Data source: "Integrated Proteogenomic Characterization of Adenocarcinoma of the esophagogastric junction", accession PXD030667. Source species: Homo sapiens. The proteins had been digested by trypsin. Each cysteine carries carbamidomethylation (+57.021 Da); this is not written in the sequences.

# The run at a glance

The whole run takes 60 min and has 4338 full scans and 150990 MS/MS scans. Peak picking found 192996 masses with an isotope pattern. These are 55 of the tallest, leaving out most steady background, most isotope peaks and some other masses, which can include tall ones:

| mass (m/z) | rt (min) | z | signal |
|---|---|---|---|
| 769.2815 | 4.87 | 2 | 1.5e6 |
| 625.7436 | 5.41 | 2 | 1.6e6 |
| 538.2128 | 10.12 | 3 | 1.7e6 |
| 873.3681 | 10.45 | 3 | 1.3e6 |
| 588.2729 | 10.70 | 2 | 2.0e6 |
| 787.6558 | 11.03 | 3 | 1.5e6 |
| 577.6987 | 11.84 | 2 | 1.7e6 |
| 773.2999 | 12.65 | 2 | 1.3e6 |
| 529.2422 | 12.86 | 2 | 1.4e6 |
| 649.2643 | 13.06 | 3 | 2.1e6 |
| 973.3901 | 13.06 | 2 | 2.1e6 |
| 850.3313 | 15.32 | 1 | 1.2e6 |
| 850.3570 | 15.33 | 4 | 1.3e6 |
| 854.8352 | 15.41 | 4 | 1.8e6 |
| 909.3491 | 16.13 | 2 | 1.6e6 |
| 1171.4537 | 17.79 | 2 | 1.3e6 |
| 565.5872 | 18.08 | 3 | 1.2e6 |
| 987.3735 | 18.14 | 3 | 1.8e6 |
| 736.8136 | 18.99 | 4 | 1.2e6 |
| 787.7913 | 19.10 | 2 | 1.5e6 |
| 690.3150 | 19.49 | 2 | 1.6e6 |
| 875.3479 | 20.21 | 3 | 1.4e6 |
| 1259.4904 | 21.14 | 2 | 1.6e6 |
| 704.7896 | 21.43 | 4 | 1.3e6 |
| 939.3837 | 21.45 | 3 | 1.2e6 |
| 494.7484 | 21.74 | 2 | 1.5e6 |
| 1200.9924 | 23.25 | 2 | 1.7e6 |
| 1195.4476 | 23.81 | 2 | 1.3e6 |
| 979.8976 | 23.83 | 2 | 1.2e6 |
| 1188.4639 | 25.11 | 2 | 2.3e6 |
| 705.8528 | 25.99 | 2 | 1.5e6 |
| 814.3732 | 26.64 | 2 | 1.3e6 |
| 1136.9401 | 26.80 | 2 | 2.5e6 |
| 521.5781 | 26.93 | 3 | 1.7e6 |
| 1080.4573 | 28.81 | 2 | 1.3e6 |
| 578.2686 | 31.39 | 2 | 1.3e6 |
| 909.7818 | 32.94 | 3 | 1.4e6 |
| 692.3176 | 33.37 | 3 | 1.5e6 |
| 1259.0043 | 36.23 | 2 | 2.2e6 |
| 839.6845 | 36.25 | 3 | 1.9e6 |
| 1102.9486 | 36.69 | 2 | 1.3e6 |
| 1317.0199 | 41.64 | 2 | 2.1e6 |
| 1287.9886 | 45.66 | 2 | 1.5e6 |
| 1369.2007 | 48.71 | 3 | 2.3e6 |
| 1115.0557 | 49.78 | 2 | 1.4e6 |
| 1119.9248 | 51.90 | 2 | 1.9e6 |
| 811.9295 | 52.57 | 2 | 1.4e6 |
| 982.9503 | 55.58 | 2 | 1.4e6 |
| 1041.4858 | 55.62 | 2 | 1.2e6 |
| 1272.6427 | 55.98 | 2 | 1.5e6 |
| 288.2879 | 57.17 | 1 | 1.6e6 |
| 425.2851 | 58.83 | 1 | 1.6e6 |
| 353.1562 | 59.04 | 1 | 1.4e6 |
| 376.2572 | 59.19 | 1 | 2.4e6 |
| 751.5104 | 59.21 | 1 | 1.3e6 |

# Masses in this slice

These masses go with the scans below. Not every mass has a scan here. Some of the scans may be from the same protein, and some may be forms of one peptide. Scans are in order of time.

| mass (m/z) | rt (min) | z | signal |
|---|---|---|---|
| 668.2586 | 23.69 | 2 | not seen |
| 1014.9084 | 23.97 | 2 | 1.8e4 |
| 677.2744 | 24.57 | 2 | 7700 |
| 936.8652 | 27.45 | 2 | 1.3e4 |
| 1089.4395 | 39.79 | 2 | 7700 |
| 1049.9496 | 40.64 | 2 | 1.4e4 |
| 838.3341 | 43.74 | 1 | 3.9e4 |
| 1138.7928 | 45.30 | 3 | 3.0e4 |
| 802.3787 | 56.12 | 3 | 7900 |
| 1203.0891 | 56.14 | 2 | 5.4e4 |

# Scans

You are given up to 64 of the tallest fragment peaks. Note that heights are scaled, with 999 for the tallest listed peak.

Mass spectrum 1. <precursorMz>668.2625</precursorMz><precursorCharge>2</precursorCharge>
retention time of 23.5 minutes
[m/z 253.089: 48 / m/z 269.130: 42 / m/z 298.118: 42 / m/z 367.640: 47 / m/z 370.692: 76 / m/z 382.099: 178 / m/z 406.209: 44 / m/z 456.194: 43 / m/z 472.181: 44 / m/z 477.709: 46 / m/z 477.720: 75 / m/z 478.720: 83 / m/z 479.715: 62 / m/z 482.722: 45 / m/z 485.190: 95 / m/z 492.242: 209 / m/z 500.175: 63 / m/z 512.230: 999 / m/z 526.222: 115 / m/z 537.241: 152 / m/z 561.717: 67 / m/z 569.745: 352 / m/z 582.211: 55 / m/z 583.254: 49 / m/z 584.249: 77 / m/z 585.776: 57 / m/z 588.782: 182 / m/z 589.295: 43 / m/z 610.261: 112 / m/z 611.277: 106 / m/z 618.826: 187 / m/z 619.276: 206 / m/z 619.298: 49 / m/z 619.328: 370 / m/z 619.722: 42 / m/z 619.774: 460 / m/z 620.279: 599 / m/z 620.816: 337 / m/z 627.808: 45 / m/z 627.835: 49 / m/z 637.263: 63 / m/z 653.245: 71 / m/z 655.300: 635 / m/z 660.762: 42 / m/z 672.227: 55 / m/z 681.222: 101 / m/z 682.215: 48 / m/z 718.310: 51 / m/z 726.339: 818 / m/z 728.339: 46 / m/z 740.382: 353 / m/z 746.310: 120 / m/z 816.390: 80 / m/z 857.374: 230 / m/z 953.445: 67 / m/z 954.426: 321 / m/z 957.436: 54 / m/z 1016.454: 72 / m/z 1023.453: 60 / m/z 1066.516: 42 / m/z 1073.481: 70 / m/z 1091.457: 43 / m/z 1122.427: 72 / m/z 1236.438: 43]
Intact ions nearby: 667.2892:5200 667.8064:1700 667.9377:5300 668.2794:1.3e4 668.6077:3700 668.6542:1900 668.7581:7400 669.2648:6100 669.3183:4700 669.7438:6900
Ranked matches:
- VDS(+79.97)PMAYSSNGK	99%
Labelled peaks: y5 492.242; y6 655.300; y7 726.339; y8 857.374; y9 954.426; y9++ 477.720; y11 1236.438; b3 382.099; b6 681.222; y10-H3PO4 1023.453; y10-H3PO4++ 512.230; y11-H3PO4++ 569.745; b6-H3PO4 583.254; b7-H3PO4 746.310; b11-H3PO4 1091.457; prec-H3PO4++ 619.276; int(PMAYSS) 637.263

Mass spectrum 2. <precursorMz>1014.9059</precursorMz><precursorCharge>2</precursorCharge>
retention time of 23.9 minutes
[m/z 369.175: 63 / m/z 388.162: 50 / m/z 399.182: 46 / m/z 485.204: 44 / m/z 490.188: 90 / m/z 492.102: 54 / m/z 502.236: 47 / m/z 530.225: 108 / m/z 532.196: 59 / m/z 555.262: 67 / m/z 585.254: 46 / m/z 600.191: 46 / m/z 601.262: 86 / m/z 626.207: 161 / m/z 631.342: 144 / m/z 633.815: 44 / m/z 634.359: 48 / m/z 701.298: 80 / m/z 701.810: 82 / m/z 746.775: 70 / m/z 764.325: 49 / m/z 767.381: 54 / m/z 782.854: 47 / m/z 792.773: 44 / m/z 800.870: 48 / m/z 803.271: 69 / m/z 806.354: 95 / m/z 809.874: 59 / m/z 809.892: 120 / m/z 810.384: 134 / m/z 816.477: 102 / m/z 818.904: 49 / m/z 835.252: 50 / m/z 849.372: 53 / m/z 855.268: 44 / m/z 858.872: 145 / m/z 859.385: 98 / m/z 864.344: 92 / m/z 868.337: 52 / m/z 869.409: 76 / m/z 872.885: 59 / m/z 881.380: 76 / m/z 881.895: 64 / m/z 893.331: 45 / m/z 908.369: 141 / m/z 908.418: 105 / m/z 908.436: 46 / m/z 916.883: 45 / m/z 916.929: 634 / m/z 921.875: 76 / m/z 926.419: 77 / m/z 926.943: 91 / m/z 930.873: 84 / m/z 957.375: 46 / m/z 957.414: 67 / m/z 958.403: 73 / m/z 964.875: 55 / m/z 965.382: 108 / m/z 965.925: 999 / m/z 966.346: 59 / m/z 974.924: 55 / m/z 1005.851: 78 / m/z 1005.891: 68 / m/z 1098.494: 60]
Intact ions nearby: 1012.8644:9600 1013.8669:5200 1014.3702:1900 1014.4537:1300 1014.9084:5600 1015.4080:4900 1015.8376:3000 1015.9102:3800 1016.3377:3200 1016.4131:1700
Ranked matches:
- VDSPMAYS(+79.97)S(+79.97)N(+0.98)GKVNDKR	60%
Labelled peaks: y5 631.342; y7 816.477; y9 1098.494; y14++ 864.344; y16++ 965.382; b4 399.182; b5 530.225; b6 601.262; b7 764.325; y12-H3PO4++ 701.298; y15-H3PO4++ 858.872; prec-H3PO4++ 965.925; prec-H2O++ 1005.891

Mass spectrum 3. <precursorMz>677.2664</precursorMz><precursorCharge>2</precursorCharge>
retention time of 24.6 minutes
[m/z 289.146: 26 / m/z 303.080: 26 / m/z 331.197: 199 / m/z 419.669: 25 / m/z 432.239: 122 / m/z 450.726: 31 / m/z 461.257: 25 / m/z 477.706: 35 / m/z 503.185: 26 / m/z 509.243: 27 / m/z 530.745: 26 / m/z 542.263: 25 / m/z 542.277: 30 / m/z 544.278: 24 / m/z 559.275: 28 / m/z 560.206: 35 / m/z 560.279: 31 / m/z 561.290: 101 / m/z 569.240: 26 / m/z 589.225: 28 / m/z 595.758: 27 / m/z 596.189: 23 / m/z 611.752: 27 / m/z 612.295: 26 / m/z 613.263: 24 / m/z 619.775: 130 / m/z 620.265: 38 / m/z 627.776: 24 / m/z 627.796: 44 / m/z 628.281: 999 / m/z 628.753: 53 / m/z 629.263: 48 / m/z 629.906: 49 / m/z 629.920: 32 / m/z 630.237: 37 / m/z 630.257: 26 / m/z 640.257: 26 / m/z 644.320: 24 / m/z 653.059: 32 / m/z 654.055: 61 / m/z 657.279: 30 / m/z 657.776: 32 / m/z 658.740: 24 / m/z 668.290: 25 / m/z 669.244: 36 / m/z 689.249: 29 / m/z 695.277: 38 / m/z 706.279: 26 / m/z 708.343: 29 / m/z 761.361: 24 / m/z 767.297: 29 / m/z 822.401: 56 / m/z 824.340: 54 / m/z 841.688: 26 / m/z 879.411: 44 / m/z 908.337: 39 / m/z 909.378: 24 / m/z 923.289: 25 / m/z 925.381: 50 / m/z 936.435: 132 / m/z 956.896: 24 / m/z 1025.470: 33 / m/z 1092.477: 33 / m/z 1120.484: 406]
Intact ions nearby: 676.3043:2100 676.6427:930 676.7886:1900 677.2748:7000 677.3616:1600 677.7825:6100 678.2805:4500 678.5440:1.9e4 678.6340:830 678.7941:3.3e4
Ranked matches:
- YS(+79.97)SGGNFETPSK	65%
- YSS(+79.97)GGNFETPSK	35%
The doubt is over which residue is modified.
Labelled peaks, taking the likeliest candidate: y3 331.197; y4 432.239; y5 561.290; y6 708.343; y7 822.401; y8 879.411; y9 936.435; y11-H3PO4 1092.477; b7-H3PO4 695.277; b9-H3PO4 925.381; a2 303.080; prec-H3PO4++ 628.281

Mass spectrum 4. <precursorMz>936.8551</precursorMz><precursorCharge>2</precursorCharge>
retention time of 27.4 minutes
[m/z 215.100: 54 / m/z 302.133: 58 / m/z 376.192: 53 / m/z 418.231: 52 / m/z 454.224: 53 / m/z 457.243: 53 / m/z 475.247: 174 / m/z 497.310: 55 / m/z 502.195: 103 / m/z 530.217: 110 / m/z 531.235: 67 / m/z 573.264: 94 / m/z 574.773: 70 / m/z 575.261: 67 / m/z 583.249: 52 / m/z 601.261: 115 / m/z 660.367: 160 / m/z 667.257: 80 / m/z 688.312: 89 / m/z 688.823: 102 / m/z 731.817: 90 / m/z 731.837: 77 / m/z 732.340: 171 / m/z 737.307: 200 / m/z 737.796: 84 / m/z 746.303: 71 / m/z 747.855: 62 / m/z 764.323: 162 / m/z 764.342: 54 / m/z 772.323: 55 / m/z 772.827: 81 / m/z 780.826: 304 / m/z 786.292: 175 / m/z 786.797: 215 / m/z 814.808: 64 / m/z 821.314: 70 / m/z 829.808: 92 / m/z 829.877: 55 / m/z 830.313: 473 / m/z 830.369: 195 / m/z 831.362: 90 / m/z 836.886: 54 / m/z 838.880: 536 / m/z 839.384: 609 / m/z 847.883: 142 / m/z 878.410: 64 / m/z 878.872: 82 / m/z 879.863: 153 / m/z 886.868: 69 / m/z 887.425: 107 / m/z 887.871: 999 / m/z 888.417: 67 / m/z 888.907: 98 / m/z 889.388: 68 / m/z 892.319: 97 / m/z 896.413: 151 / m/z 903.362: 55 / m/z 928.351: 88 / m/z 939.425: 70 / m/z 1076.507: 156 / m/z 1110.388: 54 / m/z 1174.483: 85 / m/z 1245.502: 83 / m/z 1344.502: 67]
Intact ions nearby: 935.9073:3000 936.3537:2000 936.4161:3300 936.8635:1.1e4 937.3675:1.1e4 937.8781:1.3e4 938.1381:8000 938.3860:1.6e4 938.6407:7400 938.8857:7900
Ranked matches:
- VDSPMAYS(+79.97)S(+79.97)N(+0.98)GKVNDK	70%
Labelled peaks: y4 475.247; y6 660.367; y13++ 786.292; y14++ 829.808; b2 215.100; b3 302.133; b5 530.217; b6 601.261; b7 764.323; y4-H2O 457.243; y10-H3PO4 1174.483; y11-H3PO4 1245.502; y13-H3PO4++ 737.307; y14-H3PO4++ 780.826; b6-H2O 583.249; b15-H3PO4++ 814.808; a6 573.264; prec-H3PO4++ 887.871; prec-NH3++ 928.351; y13++ 13C 786.797

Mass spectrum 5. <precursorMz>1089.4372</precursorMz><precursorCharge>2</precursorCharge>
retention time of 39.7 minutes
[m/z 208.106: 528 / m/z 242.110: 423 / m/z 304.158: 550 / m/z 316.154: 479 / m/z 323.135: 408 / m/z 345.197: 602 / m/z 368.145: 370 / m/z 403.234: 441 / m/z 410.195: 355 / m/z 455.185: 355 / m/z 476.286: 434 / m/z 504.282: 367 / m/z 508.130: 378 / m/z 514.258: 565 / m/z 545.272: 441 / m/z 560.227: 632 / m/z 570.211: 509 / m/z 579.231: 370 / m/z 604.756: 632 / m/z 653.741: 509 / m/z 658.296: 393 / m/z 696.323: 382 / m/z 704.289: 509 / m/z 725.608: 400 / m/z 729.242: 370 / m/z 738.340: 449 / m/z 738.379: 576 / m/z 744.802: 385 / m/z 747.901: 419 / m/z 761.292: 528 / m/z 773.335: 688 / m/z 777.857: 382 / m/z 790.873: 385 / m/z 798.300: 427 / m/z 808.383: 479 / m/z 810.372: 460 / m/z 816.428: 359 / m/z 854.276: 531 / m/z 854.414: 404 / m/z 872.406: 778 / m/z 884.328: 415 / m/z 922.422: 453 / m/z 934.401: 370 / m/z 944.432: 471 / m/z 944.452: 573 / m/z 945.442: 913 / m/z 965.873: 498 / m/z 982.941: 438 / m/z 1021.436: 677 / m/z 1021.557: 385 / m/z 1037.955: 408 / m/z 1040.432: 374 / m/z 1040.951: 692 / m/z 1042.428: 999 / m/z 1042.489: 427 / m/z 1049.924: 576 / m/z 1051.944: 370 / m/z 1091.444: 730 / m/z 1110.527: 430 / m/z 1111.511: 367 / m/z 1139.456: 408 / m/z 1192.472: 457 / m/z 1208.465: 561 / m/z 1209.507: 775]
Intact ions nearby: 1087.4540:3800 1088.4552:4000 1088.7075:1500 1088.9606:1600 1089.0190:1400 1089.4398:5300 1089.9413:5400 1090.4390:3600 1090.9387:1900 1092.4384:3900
Ranked matches:
- NVSAGTQDVPS(+79.97)PPS(+79.97)DYVER	80%
- NVSAGTQDVPS(+79.97)PPSDY(+79.97)VER	10%
The doubt is over which residue is modified.
Labelled peaks, taking the likeliest candidate: y2 304.158; y3 403.234; y8 1042.428; y10++ 653.741; b8 773.335; b9 872.406; y8-H3PO4 944.452; y10-H3PO4++ 604.756; b9-H2O 854.414

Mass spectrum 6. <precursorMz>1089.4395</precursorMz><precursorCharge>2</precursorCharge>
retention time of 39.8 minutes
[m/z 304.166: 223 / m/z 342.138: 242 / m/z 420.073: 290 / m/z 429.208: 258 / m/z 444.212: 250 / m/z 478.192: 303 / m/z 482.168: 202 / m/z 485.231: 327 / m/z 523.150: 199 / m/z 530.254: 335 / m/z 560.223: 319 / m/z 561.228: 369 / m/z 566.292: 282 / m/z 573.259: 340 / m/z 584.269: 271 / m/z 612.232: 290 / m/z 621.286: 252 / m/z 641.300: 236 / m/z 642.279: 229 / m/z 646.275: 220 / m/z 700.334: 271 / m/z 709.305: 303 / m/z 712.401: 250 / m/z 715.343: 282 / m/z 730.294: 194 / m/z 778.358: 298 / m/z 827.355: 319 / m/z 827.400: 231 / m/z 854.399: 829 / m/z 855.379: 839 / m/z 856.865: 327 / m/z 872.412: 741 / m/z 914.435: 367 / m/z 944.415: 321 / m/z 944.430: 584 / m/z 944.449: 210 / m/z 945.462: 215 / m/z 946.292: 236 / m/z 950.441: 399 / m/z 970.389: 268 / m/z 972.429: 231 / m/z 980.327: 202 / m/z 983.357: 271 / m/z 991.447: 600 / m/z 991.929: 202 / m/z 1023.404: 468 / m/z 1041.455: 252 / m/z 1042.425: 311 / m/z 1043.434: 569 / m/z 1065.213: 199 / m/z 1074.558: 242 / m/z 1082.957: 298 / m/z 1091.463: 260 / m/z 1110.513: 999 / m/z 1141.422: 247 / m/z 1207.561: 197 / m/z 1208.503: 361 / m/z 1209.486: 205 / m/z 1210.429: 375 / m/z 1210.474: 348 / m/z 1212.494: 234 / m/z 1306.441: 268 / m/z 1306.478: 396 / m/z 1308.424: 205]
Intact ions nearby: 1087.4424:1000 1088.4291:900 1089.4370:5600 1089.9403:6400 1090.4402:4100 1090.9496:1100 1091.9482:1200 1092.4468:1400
Ranked matches:
- NVSAGTQDVPS(+79.97)PPS(+79.97)DYVER	90%
Labelled peaks: y2 304.166; y4 566.292; y8 1042.425; y10 1306.478; b5 429.208; b6 530.254; b9 872.412; y8-H3PO4 944.449; y10-H3PO4 1208.503; y18-H2O++ 1023.404; b7-NH3 641.300; b9-H2O 854.399; b9-NH3 855.379; int(TQDV) 444.212

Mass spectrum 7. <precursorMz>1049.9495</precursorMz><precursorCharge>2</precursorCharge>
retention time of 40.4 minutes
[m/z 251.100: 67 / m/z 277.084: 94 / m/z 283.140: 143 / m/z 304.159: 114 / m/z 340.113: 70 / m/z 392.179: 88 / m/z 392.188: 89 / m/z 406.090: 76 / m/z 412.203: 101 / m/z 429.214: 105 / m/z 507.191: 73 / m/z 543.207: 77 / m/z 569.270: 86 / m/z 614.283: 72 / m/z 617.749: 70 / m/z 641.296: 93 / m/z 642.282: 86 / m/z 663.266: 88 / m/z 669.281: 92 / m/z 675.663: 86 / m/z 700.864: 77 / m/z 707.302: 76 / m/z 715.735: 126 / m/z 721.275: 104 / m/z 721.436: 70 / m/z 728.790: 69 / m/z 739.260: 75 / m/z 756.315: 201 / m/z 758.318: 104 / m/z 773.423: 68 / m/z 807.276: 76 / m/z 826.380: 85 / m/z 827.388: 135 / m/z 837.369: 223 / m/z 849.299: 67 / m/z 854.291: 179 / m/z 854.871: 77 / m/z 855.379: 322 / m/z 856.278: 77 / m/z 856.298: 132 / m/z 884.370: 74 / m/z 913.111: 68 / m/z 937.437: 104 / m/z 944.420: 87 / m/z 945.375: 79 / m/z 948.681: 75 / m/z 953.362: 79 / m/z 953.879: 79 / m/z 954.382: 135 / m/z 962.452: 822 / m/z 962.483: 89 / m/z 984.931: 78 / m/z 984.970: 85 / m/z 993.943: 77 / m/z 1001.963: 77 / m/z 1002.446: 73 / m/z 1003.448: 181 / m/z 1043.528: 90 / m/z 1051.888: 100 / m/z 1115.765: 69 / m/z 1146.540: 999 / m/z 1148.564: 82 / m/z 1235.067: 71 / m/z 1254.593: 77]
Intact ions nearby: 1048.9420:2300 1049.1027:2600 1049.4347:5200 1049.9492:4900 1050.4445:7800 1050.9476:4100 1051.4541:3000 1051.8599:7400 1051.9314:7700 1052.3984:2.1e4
Ranked matches:
- NVSAGT(+79.97)Q(+0.98)DVPSPPSDYVER	40%
- N(+0.98)VSAGT(+79.97)QDVPSPPSDYVER	5%
Labelled peaks, taking the likeliest candidate: y2 304.159; y8 962.452; y10 1146.540; b5 429.214; b7 739.260; b8 854.291; b9 953.362; b3-H2O 283.140; b7-H3PO4 641.296; b8-H3PO4 756.315; b9-H3PO4 855.379; int(YVE) 392.179

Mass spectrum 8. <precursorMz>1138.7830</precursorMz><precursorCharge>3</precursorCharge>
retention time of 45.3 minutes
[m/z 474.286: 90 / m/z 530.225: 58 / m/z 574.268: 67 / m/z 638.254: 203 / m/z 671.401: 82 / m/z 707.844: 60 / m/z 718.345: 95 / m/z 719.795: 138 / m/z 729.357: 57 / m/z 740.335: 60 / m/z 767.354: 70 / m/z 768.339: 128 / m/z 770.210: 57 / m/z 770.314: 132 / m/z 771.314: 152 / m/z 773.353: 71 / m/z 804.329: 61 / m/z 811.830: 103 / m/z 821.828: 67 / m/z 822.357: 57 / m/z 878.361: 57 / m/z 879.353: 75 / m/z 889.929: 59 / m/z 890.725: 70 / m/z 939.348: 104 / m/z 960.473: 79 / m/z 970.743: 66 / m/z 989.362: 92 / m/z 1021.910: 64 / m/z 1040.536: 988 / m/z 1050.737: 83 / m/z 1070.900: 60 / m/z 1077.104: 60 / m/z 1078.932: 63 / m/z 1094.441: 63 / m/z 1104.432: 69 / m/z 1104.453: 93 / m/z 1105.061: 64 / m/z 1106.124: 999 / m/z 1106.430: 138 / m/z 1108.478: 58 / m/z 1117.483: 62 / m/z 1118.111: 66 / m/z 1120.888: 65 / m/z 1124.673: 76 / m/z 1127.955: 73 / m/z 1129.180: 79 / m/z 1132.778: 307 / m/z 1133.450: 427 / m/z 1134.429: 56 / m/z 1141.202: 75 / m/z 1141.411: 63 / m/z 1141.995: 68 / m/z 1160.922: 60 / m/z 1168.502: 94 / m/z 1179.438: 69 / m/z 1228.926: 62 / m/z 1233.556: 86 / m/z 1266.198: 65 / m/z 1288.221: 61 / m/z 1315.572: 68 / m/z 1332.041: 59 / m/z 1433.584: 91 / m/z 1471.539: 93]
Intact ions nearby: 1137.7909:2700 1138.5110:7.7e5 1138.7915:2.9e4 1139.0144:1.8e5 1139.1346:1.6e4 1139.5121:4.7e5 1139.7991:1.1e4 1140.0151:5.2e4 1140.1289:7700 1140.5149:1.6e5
Ranked matches:
- RTEQDHYETDYTTGGES(+79.97)CDELEEDWIR	70%
- RTEQDHYETDYTT(+79.97)GGESCDELEEDWIR	20%
The doubt is over which residue is modified.
Labelled peaks, taking the likeliest candidate: y3 474.286; y5 718.345; y7 960.473; b6 767.354; b8++ 530.225; b10++ 638.254; b11++ 719.795; b12++ 770.314; y11-H3PO4 1433.584; y18-H3PO4++ 1078.932; b13-H2O++ 811.830; prec-H3PO4+++ 1106.124; prec-H2O+++ 1132.778

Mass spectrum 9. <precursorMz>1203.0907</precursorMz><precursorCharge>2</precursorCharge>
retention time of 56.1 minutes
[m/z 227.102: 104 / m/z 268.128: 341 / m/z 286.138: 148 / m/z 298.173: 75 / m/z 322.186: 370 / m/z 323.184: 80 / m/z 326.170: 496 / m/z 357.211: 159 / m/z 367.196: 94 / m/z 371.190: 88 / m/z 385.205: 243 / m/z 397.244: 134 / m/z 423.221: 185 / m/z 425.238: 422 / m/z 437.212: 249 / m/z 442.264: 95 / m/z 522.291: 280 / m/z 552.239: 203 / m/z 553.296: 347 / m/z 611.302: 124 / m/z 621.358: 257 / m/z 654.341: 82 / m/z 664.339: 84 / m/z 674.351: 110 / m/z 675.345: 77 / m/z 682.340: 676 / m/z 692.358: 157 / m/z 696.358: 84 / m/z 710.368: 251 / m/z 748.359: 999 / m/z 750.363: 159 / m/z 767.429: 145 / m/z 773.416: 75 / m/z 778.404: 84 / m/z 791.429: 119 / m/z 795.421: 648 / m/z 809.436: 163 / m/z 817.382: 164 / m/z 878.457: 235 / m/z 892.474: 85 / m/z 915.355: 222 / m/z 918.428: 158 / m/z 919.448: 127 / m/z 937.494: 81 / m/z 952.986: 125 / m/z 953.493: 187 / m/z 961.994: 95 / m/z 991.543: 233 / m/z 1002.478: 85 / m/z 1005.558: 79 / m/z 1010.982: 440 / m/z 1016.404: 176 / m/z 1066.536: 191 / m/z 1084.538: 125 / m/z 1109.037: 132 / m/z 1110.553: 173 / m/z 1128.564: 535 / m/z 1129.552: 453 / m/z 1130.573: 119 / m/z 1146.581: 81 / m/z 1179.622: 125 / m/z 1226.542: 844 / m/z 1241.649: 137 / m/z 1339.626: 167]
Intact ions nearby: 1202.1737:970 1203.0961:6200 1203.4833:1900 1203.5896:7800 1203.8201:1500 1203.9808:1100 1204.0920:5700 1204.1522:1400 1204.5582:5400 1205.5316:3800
Ranked matches:
- STPVPEVVQELPLTS(+79.97)PVDDFR	99%
Labelled peaks: y2 322.186; y3 437.212; y4 552.239; y6 748.359; y7 915.355; y8 1016.404; y10 1226.542; y11 1339.626; y17++ 1010.982; y19++ 1109.037; b3 286.138; b4 385.205; b6 611.302; b7 710.368; b8 809.436; b9 937.494; b10 1066.536; b11 1179.622; y7-H3PO4 817.382; y8-H3PO4 918.428; y10-H3PO4 1128.564; y11-H3PO4 1241.649; y17-H3PO4++ 961.994; b3-H2O 268.128; b4-H2O 367.196; b7-H2O 692.358; b8-H2O 791.429; a4 357.211; int(PE) 227.102; int(TPV) 298.173; int(VPE) 326.170; int(QEL) 371.190; int(PVPE) 423.221; int(VPEV) 425.238; int(PVPEV) 522.291; int(PEVVQ) 553.296; int(PVPEVV) 621.358; int(PEVVQE) 682.340

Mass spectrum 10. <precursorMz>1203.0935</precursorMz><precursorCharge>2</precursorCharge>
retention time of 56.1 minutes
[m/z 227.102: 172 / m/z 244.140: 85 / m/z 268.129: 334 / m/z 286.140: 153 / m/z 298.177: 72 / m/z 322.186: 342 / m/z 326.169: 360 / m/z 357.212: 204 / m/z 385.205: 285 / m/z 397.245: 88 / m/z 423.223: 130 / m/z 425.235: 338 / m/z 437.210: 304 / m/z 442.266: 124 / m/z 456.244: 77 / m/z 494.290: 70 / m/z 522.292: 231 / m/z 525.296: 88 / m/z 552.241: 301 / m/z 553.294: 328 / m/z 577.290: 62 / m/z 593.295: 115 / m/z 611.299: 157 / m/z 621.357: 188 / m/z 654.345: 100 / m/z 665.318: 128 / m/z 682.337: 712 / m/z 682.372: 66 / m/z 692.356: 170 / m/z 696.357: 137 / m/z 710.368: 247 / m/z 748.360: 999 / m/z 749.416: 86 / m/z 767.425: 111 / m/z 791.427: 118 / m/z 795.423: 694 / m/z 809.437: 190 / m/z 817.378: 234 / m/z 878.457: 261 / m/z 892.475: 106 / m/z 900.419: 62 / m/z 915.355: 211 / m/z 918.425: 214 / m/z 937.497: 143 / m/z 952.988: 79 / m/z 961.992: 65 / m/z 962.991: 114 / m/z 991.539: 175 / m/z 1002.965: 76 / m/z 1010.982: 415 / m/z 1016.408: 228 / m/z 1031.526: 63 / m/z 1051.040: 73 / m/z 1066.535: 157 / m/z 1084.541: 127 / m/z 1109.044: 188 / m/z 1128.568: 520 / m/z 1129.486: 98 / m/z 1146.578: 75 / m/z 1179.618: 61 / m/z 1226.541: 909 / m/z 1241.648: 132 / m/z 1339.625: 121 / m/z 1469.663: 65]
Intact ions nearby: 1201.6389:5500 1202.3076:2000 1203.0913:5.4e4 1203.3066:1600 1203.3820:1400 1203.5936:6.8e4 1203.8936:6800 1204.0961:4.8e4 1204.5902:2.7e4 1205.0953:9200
Same precursor as scan 9 and at about the same time. Recurring here: that scan's y4, y6, y7, y8, y10, y11, y17++ and y19++.
Ranked matches:
- STPVPEVVQELPLTS(+79.97)PVDDFR	99%
Labelled peaks: y2 322.186; y3 437.210; y4 552.241; y6 748.360; y7 915.355; y8 1016.408; y9 1129.486; y10 1226.541; y11 1339.625; y17++ 1010.982; y19++ 1109.044; b3 286.140; b4 385.205; b6 611.299; b7 710.368; b8 809.437; b9 937.497; b10 1066.535; b11 1179.618; y7-H3PO4 817.378; y8-H3PO4 918.425; y9-H3PO4 1031.526; y10-H3PO4 1128.568; y11-H3PO4 1241.648; y17-H3PO4++ 961.992; b3-H2O 268.129; b6-H2O 593.295; b7-H2O 692.356; b8-H2O 791.427; a4 357.212; a7 682.372; int(PE) 227.102; int(TPV) 298.177; int(VPE) 326.169; int(PVPE) 423.223; int(VPEV) 425.235; int(EVVQ) 456.244; int(PVPEV) 522.292; int(PEVVQ) 553.294; int(PVPEVV) 621.357; int(PEVVQE) 682.337

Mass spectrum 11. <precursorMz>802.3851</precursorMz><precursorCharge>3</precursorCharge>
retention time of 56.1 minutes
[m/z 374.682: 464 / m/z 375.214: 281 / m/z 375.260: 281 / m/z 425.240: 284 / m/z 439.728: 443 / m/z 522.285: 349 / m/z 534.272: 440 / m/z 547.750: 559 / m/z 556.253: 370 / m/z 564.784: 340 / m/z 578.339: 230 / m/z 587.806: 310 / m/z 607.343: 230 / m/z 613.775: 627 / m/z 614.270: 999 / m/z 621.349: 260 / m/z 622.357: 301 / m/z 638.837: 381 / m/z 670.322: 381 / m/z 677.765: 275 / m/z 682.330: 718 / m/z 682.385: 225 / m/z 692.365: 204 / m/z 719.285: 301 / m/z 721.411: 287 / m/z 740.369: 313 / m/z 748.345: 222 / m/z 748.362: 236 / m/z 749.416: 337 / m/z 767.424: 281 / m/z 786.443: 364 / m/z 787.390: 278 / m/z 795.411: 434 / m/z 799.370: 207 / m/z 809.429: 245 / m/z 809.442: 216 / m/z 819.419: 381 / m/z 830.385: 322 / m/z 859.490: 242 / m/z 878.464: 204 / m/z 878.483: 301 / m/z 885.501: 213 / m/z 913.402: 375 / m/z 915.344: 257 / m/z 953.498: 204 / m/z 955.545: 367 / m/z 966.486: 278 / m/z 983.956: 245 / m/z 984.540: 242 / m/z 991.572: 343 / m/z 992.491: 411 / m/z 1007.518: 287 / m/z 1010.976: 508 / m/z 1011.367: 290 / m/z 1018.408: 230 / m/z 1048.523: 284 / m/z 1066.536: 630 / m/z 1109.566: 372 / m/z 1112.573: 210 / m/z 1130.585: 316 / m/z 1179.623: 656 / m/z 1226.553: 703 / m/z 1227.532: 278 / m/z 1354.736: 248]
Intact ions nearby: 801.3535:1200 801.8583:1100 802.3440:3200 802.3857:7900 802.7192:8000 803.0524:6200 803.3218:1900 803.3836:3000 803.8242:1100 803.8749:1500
Same neutral mass as scan 9, in a different charge state and at about the same time. Shared peaks include scan 9's b8, b10, b11, y6, y7, y10 and y17++.
Ranked matches:
- STPVPEVVQELPLTS(+79.97)PVDDFR	85%
Labelled peaks: y6 748.362; y6++ 374.682; y7 915.344; y10 1226.553; y10++ 613.775; y11++ 670.322; y17++ 1010.976; b8 809.442; b10 1066.536; b11 1179.623; y9-H2O++ 556.253; y10-H3PO4++ 564.784; b7-H2O 692.365; b10-H2O 1048.523; int(VPEV) 425.240

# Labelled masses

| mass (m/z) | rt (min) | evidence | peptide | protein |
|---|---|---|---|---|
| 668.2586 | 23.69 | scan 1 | VDS(+79.97)PMAYSSNGK | OCLN |
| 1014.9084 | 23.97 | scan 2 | VDSPMAYS(+79.97)S(+79.97)N(+0.98)GKVNDKR (uncertain) | OCLN, if the peptide is right |
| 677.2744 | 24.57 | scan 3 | YS(+79.97)SGGNFETPSK (site uncertain) | OCLN |
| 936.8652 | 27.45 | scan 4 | VDSPMAYS(+79.97)S(+79.97)N(+0.98)GKVNDK (uncertain) | OCLN, if the peptide is right |
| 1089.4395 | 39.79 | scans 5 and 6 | NVSAGTQDVPS(+79.97)PPS(+79.97)DYVER | OCLN |
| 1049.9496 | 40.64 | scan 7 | NVSAGT(+79.97)Q(+0.98)DVPSPPSDYVER (only a guess) | OCLN, if the peptide is right |
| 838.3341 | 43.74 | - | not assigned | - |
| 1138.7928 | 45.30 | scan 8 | RTEQDHYETDYTTGGES(+79.97)CDELEEDWIR (site uncertain) | OCLN |
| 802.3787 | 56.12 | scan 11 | STPVPEVVQELPLTS(+79.97)PVDDFR | OCLN |
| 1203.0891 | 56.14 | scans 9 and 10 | STPVPEVVQELPLTS(+79.97)PVDDFR | OCLN |

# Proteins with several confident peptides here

- Scans 1, 3, 5, 6, 8, 9, 10 and 11: 5 peptides of Occludin (OCLN, Q16625). These scans cover residues 300-330, 344-364, 368-379 and 392-418 of its 522 residues. Scans 2, 4 and 7 may belong here too.